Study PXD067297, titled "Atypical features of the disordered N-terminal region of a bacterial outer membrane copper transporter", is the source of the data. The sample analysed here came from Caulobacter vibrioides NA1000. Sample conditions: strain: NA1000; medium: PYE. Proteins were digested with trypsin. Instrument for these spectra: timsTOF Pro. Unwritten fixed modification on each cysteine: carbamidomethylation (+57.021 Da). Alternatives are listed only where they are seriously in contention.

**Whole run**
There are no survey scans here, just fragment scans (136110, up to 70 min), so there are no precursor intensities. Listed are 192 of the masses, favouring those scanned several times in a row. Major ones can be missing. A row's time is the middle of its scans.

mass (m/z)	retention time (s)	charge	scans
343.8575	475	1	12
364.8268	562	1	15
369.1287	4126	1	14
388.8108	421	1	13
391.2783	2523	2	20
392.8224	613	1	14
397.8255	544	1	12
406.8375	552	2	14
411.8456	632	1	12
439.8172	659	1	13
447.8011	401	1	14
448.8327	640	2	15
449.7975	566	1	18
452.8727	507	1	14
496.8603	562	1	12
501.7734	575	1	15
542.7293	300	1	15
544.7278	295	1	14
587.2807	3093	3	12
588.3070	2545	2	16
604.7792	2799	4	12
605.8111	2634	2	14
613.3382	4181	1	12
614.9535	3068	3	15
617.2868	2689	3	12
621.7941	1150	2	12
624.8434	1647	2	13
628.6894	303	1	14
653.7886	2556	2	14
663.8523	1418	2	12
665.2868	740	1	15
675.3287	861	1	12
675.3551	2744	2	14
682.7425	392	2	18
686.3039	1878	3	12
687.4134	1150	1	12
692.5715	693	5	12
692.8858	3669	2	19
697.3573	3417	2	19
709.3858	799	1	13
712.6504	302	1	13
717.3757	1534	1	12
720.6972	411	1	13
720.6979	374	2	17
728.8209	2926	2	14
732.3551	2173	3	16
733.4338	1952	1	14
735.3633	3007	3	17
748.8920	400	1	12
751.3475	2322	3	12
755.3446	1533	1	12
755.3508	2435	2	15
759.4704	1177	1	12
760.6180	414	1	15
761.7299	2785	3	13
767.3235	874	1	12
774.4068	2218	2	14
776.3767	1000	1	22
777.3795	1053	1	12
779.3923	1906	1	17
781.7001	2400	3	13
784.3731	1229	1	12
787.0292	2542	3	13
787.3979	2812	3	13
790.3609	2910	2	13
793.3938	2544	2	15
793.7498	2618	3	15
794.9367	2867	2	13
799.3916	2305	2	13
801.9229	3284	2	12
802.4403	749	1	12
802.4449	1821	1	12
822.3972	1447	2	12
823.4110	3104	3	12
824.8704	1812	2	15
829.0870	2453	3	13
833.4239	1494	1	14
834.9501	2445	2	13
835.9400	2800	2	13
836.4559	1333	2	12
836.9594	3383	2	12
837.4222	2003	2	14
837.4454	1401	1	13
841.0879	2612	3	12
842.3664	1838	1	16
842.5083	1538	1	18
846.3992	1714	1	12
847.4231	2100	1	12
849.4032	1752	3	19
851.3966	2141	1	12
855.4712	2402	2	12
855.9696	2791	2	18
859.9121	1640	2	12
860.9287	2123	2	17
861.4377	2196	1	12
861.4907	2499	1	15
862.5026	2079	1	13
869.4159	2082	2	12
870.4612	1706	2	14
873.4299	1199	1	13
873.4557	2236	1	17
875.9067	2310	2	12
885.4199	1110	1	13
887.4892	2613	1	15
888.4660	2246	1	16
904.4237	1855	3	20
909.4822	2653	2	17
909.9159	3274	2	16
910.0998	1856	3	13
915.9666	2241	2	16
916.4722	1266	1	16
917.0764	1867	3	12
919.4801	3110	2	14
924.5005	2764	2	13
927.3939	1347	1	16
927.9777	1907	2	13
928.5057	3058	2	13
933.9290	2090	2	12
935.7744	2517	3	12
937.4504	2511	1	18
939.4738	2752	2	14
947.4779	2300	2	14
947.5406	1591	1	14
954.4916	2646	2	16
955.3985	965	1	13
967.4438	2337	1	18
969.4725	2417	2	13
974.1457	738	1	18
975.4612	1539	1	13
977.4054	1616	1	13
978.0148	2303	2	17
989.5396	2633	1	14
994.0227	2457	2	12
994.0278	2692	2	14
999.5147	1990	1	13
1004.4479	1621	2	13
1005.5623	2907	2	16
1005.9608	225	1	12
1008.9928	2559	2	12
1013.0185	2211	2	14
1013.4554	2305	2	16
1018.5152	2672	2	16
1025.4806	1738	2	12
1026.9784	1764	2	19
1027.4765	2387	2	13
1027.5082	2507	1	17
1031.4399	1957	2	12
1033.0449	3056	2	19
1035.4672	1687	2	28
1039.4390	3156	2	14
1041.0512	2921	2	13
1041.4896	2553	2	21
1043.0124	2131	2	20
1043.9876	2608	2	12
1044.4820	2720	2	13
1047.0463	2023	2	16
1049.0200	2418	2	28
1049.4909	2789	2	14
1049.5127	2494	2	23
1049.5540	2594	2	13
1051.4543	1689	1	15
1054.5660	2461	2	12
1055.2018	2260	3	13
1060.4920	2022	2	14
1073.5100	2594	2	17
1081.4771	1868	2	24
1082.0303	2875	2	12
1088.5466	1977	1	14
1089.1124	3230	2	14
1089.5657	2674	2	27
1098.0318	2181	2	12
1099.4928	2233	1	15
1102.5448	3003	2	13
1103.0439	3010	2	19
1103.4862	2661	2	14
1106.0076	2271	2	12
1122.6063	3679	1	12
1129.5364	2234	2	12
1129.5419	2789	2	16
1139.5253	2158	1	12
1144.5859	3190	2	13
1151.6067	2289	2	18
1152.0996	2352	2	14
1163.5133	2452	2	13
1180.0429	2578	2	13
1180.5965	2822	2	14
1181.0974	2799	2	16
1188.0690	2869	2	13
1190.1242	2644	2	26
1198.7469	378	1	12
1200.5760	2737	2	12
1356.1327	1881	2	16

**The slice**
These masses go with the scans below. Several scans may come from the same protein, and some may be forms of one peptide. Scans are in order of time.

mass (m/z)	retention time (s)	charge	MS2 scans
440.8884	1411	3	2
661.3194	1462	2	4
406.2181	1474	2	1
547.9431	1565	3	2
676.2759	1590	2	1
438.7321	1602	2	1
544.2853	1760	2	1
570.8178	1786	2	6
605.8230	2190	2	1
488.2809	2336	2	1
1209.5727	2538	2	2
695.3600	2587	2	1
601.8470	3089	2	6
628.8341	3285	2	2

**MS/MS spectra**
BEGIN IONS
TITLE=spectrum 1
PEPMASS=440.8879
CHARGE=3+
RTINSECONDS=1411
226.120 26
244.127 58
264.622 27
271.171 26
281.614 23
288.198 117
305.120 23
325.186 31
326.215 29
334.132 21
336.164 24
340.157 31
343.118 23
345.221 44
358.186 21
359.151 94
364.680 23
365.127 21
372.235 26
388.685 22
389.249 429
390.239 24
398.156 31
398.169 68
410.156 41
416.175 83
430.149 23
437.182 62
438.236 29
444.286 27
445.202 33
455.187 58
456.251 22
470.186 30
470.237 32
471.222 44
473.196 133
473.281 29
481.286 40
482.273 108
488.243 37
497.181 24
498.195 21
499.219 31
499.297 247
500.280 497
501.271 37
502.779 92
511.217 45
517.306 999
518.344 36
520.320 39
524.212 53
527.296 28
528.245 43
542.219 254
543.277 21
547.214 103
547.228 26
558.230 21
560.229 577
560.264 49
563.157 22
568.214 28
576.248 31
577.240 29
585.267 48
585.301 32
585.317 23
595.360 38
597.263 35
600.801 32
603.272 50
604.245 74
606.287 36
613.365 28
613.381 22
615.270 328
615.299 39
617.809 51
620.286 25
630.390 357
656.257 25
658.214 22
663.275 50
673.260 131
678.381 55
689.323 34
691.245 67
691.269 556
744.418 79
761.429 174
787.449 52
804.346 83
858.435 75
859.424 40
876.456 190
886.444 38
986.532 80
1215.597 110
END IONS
Interpretation: SGGDKDMIQTLR
Reliability: confident, 99%
Annotation: y4 (517.306), b6 (560.229), b7 (691.269), y4-NH3 (500.280), y3 (389.249), y5 (630.390), b6-H2O (542.219), y4-H2O (499.297), y7 (876.456), y6 (761.429), b7-H2O (673.260), y2 (288.198), y8++ (502.779), int GDKD (416.175), b8 (804.346), y8-H2O (986.532), int DK (244.127), a7 (663.275), y7-NH3 (859.424), b5 (445.202), y5-NH3 (613.365)

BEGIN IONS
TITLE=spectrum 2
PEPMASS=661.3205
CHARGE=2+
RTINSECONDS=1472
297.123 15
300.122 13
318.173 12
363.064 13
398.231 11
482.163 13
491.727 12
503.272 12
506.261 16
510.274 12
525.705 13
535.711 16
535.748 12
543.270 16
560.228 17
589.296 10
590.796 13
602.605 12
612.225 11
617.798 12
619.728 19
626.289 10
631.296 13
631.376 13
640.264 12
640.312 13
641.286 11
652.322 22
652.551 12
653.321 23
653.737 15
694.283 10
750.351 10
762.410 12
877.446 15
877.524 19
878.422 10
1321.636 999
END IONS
Compared with scan 1, this peptide measures about 0.98 Da heavier. Shared peaks include that scan's b6. Shifted by that mass, divided by the ion's charge: that scan's y5 to 631.376, y6 to 762.410, y7 to 877.446, y8++ to 503.272.
Interpretation: SGGDKDMIQ[+0.9840]TLR
Reliability: probable, 85%
Annotation: prec (1321.636), prec-H2O++ (652.322), b6 (560.228), y7 (877.446), y5 (631.376), y8++ (503.272), y11++ (617.798), y6 (762.410), y10++ (589.296)

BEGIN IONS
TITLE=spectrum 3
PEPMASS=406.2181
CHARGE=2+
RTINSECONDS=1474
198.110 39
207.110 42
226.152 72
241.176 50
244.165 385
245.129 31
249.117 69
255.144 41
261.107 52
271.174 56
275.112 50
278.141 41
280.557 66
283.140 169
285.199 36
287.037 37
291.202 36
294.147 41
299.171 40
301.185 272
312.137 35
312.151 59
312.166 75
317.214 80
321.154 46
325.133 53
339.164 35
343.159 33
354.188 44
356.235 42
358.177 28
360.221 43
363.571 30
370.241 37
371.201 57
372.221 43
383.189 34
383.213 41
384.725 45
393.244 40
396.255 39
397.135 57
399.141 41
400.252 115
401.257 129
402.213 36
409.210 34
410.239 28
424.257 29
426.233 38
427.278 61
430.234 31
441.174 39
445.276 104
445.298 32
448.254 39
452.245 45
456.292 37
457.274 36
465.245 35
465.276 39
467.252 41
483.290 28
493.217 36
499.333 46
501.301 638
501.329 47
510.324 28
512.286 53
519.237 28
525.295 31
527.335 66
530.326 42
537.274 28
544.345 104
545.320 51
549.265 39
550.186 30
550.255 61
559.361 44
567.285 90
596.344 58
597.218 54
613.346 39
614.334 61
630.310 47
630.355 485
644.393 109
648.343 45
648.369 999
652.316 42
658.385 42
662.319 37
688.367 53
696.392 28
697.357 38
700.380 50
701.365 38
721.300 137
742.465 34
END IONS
Interpretation: YFTVGPK
Reliability: confident, 99%
Annotation: y6 (648.369), y5 (501.301), y6-H2O (630.355), y2 (244.165), y3 (301.185), a2 (283.140), y4 (400.252), y2-H2O (226.152), y5-H2O (483.290)

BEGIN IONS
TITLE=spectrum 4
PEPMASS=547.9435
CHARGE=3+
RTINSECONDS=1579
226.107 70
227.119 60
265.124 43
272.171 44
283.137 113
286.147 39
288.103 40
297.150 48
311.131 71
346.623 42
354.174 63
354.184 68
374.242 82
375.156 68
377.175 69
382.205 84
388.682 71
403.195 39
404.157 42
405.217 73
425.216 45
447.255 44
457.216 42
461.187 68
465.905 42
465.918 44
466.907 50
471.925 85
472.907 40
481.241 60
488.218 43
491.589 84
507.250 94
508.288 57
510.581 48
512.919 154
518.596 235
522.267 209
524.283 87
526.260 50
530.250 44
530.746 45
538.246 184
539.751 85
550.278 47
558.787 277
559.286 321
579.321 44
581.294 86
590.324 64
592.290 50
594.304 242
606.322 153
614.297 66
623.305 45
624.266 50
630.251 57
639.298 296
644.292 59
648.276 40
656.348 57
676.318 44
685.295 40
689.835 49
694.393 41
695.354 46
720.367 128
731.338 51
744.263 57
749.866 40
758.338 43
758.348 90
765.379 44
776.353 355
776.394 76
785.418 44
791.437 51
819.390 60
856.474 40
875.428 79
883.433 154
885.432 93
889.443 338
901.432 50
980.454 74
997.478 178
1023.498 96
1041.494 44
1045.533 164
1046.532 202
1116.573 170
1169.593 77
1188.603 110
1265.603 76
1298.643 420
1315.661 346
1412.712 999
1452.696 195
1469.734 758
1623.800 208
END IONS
Interpretation: ATGPQAAGVIHTDFEK
Reliability: confident, 99%
Annotation: y13 (1412.712), y14 (1469.734), y12-NH3 (1298.643), y6 (776.353), y12 (1315.661), y7 (889.443), y10++ M+1 (559.286), y5 (639.298), y10++ (558.787), y11++ (594.304), y9 M+1 (1046.532), y14-NH3 (1452.696), y4 (538.246), y10 (1116.573), y9 (1045.533), int GPQ (283.137), y6-H2O (758.348), int PQAAGV (524.283), y11-H2O (1169.593), y3-H2O (405.217), y6++ (388.682), int GPQA (354.174), b6 (526.260), y10-NH3++ (550.278), int PQAAG (425.216)

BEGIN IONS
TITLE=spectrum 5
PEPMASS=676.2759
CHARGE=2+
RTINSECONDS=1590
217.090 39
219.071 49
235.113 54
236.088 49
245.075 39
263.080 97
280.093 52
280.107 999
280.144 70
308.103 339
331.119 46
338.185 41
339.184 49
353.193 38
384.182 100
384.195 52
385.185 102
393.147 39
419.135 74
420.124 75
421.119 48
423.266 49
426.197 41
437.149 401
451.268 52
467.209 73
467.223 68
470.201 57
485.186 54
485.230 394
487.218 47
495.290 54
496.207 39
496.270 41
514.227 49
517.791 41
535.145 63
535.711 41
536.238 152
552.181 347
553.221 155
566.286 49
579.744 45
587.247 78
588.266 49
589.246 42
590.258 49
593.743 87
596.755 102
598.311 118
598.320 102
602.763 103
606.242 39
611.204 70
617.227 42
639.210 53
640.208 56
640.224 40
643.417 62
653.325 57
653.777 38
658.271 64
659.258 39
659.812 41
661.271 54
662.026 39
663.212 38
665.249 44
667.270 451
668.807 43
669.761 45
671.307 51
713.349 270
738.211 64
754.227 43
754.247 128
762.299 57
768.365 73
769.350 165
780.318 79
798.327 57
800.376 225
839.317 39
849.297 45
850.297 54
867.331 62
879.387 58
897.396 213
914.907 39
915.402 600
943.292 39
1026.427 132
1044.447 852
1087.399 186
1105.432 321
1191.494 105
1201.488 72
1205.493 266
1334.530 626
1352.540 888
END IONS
Interpretation: CFEDSDITHVE
Reliability: confident, 99%
Annotation: a2 (280.107), y9 (1044.447), y8 (915.402), prec-H2O++ (667.270), b3 (437.149), y4 (485.230), b4 (552.181), b2 (308.103), b9 (1105.432), y6 (713.349), y7 (800.376), y8-H2O (897.396), b9-H2O (1087.399), b9++ (553.221), y9-H2O (1026.427), y10 (1191.494), y5 (598.320), y3 (384.182), b10-H2O++ (593.743), y10-H2O++ (587.247), b3-H2O (419.135), y4-H2O (467.223), b7 (867.331), b5 (639.210), int ITHV (451.268), b7-H2O (849.297), b6 (754.227), int THV (338.185), int ED (245.075)

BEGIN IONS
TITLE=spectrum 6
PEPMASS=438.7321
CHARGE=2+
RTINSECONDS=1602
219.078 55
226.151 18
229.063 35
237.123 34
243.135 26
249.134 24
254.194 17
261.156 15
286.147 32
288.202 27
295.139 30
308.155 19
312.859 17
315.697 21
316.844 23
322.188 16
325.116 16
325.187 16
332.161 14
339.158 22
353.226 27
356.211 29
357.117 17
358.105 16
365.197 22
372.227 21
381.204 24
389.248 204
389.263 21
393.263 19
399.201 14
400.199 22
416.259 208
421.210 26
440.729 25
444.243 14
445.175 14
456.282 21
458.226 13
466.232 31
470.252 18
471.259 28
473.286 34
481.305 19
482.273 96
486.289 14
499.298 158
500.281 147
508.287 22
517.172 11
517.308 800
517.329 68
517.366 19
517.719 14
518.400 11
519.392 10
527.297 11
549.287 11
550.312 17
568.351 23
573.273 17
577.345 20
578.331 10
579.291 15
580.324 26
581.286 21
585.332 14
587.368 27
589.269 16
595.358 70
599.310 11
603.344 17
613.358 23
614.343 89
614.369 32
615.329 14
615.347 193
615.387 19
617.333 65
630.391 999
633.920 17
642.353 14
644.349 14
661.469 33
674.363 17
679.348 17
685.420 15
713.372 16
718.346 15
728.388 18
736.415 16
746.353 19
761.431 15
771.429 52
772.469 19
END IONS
Against scan 1, this peptide measures about 444.19 Da lighter. Shared peaks include scan 1's y2, y3, y4, y5 and y6.
Interpretation: DMIQTLR
Reliability: confident, 99%
Annotation: y5 (630.391), y4 (517.308), y3 (389.248), y4-H2O (499.298), y4-NH3 (500.281), a2 (219.078), b2-H2O (229.063), y2 (288.202), y5-NH3 (613.358), y5++ (315.697), y3-NH3 (372.227), int IQTL (456.282), b5 (589.269), y6 (761.431), a3 (332.161)

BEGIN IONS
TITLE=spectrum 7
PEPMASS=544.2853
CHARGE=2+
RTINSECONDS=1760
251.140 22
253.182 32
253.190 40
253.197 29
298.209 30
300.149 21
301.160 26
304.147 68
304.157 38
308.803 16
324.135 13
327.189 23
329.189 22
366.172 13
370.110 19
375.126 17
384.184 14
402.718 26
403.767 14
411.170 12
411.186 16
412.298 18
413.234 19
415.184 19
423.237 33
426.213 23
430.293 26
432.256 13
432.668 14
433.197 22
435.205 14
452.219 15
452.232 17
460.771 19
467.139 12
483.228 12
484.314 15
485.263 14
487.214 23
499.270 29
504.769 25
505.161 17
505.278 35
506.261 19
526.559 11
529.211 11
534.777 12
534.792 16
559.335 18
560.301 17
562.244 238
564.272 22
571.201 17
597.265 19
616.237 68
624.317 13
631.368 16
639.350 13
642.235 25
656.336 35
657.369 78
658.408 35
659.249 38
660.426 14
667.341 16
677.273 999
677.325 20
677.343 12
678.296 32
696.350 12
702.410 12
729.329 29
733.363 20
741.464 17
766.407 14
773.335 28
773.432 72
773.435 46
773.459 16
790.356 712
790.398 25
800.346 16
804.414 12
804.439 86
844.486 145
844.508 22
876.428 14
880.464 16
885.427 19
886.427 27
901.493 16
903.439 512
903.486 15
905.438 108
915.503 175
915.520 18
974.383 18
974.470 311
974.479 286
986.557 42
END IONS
Interpretation: IALLDEEER
Reliability: confident, 99%
Annotation: y5 (677.273), y6 (790.356), y7 (903.439), y8 (974.479), y4 (562.244), y2 (304.157), y5-H2O (659.249), b3 (298.209), y6-NH3 (773.335), y7-NH3 (886.427), y3 (433.197), y3-H2O (415.184), int ALLD (413.234), y7-H2O (885.427), y7++ (452.219), b7-H2O (766.407)

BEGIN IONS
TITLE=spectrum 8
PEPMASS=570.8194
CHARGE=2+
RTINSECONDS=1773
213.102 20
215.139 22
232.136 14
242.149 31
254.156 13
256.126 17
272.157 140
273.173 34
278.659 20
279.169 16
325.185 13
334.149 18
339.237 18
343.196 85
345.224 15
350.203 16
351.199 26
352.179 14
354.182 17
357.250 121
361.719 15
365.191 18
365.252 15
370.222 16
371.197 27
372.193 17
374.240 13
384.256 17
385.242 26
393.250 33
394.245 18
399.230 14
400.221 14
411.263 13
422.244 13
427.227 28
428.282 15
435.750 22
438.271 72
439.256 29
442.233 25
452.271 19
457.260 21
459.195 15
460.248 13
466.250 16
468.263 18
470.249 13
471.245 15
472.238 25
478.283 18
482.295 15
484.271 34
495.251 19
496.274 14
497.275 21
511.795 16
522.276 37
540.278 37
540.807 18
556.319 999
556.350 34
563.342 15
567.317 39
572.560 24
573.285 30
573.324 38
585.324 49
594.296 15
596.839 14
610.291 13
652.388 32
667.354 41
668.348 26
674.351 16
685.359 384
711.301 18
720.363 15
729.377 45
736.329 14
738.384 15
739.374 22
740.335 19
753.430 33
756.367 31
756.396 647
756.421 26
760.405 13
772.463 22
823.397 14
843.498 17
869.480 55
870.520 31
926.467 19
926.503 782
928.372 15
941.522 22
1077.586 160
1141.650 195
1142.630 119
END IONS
Interpretation: TLGLAEPGLNR
Reliability: confident, 99%
Annotation: y5 (556.319), y9 (926.503), y7 (756.396), y6 (685.359), b3 (272.157), a4 (357.250), b5-H2O (438.271), y8 (869.480), b6 (585.324), y6-H2O (667.354), b6-H2O (567.317), int GLA (242.149), b4 (385.242), y4-NH3 (442.233), b2 (215.139), y7-NH3 (739.374), y5++ (278.659), y7-H2O (738.384)

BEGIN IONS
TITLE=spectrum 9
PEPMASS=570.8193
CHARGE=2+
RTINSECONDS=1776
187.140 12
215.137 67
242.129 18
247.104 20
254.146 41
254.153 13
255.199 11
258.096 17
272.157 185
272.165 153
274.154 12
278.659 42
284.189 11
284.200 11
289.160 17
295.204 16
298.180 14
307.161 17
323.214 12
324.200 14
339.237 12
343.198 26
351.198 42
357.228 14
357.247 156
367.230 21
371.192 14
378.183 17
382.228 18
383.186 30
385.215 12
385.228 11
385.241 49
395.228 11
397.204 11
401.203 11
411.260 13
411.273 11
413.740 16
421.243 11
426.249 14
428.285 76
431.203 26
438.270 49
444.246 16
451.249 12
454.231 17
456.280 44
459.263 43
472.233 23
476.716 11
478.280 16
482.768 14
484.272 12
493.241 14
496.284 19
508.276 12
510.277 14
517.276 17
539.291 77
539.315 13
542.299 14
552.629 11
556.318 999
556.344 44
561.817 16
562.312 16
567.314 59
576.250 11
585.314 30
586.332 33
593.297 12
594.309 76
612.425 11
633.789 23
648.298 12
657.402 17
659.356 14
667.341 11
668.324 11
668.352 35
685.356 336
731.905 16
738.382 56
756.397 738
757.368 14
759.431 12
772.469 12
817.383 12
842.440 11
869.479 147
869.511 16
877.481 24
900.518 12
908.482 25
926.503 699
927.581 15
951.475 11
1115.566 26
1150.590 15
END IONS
Same precursor as scan 8 and at about the same time. Recurring here: that scan's b4, b6, y5, y5++, y6, y7, y8 and y9.
Interpretation: TLGLAEPGLNR
Reliability: confident, 99%
Annotation: y5 (556.318), y7 (756.397), y9 (926.503), y6 (685.356), b3 (272.157), a4 (357.247), y8 (869.479), y5-NH3 (539.291), a5 (428.285), b2 (215.137), b6-H2O (567.314), y7-H2O (738.382), b5-H2O (438.270), b4 (385.241), b5 (456.280), y4 (459.263), y5++ (278.659), b6 (585.314), y9-H2O (908.482), b4-H2O (367.230), y2 (289.160), prec-NH3++ (562.312), prec-H2O++ (561.817), int GLAE (371.192), b3-H2O (254.153), y3-NH3 (385.215), a2 (187.140), int EPGL (397.204), y6-H2O (667.341), y6-NH3 (668.324)

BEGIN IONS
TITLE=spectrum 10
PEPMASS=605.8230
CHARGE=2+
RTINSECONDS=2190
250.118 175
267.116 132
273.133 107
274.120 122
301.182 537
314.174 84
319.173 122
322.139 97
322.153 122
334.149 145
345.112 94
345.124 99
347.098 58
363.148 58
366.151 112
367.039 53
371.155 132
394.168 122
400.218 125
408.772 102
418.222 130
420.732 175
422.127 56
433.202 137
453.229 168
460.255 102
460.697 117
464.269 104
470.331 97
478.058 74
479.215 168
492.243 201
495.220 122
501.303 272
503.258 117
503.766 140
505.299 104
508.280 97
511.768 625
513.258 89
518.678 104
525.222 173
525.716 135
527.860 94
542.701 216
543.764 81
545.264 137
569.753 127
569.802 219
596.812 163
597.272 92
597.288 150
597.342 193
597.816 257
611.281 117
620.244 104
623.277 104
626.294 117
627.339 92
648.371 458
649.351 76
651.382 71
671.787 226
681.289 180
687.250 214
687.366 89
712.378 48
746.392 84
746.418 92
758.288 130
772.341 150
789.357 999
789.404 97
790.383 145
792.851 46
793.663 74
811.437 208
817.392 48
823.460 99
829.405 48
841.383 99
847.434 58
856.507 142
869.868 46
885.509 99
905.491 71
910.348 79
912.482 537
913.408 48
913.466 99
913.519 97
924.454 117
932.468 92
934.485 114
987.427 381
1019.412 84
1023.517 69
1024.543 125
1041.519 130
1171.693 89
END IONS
Relative to scan 3, this peptide measures about 399.21 Da heavier. Shared peaks include scan 3's y3, y5 and y6.
Interpretation: GLQTYFTVGPK
Reliability: confident, 99%
Annotation: y9-H2O++ (511.768), y3 (301.182), y8 (912.482), y6 (648.371), y5 (501.303), y7 (811.437), b5-H2O (545.264), b4 (400.218), y9-NH3 (1023.517)

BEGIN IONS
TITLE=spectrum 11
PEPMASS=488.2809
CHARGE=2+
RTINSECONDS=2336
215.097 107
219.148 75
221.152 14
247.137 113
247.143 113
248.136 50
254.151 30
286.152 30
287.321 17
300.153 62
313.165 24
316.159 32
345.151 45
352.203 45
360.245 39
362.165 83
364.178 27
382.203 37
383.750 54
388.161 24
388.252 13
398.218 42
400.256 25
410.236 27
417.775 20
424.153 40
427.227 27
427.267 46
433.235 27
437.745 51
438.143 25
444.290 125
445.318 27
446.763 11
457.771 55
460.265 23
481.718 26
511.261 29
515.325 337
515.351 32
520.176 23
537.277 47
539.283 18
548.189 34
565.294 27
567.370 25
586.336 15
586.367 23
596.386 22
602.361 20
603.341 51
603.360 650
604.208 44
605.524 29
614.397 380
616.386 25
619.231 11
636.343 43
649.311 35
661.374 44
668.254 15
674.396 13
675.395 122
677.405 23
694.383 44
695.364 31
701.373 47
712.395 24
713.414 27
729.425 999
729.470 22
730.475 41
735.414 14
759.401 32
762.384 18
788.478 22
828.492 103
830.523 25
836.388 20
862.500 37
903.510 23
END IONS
Interpretation: FVDVAGLVR
Reliability: confident, 99%
Annotation: y7 (729.425), y6 (614.397), y5 (515.325), y4 (444.290), b2 (247.143), y8 (828.492), b3 (362.165), a2 (219.148), y4-NH3 (427.267), y7-NH3 (712.395)

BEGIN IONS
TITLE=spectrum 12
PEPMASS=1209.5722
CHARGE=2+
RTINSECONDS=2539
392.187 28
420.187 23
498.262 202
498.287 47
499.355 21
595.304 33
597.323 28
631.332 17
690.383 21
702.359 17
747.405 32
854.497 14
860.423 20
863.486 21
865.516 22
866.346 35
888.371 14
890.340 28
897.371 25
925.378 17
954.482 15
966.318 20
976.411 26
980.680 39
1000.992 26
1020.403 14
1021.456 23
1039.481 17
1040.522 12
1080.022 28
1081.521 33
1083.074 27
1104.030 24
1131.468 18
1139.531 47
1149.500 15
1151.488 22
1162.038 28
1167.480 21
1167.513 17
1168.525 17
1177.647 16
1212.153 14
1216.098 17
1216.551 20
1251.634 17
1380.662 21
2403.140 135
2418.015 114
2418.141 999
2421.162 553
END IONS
Interpretation: AANYPFCTIEPNTGDVAVPEPR
Reliability: probable, 90%
Annotation: prec (2418.141), y4 (498.262), y19++ (1081.521), y5 (597.323), b9-NH3 (1021.456), b4 (420.187), y13 (1380.662), b8 (925.378), b10 (1167.513), b10 M+1 (1168.525), y12 (1251.634), b10-H2O (1149.500), y10 (1040.522)

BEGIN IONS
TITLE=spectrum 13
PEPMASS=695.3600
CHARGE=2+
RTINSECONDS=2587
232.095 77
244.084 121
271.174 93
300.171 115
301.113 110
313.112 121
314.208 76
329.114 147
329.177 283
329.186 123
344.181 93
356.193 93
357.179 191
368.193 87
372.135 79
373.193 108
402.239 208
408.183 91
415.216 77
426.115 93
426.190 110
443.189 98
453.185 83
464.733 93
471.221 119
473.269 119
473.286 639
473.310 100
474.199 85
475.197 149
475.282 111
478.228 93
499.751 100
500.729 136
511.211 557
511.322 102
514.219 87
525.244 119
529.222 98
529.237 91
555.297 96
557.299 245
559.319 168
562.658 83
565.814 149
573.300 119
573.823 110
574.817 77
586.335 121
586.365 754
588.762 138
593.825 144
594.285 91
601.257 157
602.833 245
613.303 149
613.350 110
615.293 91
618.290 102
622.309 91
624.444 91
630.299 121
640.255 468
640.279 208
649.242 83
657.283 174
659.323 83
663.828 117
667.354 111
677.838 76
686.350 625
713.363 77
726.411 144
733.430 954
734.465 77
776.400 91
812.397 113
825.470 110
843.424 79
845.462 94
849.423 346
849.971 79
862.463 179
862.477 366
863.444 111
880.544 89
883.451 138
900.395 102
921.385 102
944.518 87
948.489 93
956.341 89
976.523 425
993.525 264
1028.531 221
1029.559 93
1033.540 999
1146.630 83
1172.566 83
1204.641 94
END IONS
Interpretation: GEGLGNQ[+0.9840]FLANIR
Reliability: confident, 98%
Annotation: y9 (1033.540), y6 (733.430), y5 (586.365), y4 (473.286), prec-H2O++ (686.350), b6-NH3 (511.211), b7-NH3 (640.255), y8 (976.523), y7 (862.477), y3 (402.239), b4 (357.179), b7 (657.283), y11-NH3++ (593.825), int GNQ[+0.9840] (301.113), y10++ (573.823), b9-NH3 (900.395), y7-NH3 (845.462), y2-NH3 (271.174), y10 (1146.630)

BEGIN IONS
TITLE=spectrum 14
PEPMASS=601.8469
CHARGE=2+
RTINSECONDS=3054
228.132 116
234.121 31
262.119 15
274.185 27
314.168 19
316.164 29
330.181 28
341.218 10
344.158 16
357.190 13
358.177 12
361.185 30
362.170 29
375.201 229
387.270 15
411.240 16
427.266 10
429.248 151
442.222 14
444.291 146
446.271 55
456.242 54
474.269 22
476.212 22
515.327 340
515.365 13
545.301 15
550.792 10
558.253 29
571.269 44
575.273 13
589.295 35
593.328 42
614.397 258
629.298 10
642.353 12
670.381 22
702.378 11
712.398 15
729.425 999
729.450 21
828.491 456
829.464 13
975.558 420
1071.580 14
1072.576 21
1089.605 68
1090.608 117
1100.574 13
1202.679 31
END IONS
Compared with scan 11, the neutral mass is about 227.13 Da heavier. Recurring here: that scan's y4, y5, y6, y7 and y8. Shifted by that mass: scan 11's b2 to 474.269 (b4 here), b3 to 589.295 (b5 here).
Interpretation: INFVDVAGLVR
Reliability: confident, 99%
Annotation: y7 (729.425), y8 (828.491), y9 (975.558), y5 (515.327), y6 (614.397), b3 (375.201), y4 (444.291), b2 (228.132), y10 (1089.605), a4 (446.271), prec-NH3++ (593.328), b5 (589.295), int NF-CO (234.121), prec (1202.679), int NFV (361.185), int FVD (362.170), y2 (274.185), b4 (474.269), int NFVD (476.212), y10-NH3 (1072.576), int VDV (314.168), y7-NH3 (712.398), int NF (262.119), y10++ (545.301), y3 (387.270), y10-H2O (1071.580), b3-H2O (357.190), b3-NH3 (358.177), int VAGL (341.218), y4-NH3 (427.266)

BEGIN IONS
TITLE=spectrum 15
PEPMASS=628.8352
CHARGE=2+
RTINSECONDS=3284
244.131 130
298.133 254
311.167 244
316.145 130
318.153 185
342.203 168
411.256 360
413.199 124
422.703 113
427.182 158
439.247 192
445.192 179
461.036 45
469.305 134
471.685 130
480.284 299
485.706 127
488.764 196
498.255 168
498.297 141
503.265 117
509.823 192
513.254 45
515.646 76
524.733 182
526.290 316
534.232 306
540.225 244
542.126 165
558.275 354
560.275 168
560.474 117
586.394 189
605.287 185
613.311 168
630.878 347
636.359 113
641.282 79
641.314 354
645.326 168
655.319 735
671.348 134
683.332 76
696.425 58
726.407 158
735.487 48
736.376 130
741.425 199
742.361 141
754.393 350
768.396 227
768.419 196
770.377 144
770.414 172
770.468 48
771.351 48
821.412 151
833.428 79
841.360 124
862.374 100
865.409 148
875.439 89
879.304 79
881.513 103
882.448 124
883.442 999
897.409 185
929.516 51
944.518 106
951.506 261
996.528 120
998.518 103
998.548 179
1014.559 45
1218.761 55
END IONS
Interpretation: IDPISDLEIIE
Reliability: likely, 75%
Competing matches: IDPLSDLEIIE (unlikely, 25%)
Leucine and isoleucine cannot be told apart here.
Annotation (top candidate): b8 (883.442), b6 (641.314), b7 (754.393), b5 (526.290), b4 (439.247), a7 (726.407), b7-H2O (736.376), b9 (996.528), y4 (503.265)

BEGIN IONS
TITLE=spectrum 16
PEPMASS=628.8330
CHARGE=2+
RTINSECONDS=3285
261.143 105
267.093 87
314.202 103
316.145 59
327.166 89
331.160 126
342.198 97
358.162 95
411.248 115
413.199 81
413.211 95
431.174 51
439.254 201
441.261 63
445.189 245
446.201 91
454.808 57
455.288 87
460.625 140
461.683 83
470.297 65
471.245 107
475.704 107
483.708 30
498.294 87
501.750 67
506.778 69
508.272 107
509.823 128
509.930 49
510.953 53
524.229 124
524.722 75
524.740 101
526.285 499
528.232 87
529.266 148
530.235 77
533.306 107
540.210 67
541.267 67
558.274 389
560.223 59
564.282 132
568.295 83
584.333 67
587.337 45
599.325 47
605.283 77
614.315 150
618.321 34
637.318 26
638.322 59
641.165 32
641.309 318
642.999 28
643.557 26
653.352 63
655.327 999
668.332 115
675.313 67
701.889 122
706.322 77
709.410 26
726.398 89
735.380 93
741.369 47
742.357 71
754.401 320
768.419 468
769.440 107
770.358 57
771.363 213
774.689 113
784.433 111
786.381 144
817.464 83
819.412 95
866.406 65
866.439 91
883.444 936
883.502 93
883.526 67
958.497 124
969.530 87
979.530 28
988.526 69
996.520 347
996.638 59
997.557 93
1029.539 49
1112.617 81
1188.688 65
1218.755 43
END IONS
Interpretation: IDPISDLEIIE
Reliability: likely, 75%
Competing matches: IDPLSDLEIIE (unlikely, 25%)
Leucine and isoleucine cannot be told apart here.
Annotation (top candidate): int PISDLE (655.327), b8 (883.444), b5 (526.285), b9 (996.520), b7 (754.401), b6 (641.309), int SDLE (445.189), b4 (439.254), int DLEI (471.245), b5-H2O (508.272), y2 (261.143), int DLE (358.162), a7 (726.398), a5 (498.294), int DPIS (413.199)

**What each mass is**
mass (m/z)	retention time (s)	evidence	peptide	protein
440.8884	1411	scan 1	SGGDKDMIQTLR	ychF
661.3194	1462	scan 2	SGGDKDMIQ[+0.9840]TLR	ychF
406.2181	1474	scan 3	YFTVGPK	ychF
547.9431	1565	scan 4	ATGPQAAGVIHTDFEK	ychF
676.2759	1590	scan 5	CFEDSDITHVE	ychF
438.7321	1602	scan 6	DMIQTLR	ychF
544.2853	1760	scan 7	IALLDEEER	ychF
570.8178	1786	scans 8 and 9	TLGLAEPGLNR	ychF
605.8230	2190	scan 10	GLQTYFTVGPK	ychF
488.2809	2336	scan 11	FVDVAGLVR	ychF
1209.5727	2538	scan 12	AANYPFCTIEPNTGDVAVPEPR	ychF
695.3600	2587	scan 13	GEGLGNQ[+0.9840]FLANIR	ychF
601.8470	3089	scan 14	INFVDVAGLVR	ychF
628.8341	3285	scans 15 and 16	IDPISDLEIIE (I or L uncertain)	ychF

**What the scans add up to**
- Scans 1, 2, 3, 4, 5, 6, 7, 8, 9, 10, 11, 12, 13, 14, 15 and 16: 13 peptides of Ribosome-binding ATPase YchF (ychF, A0A0H3C709). These scans cover residues 30-51, 69-79, 84-96, 107-117, 120-130, 154-165, 247-255, 261-271, 281-291 and 302-317 of its 366 residues.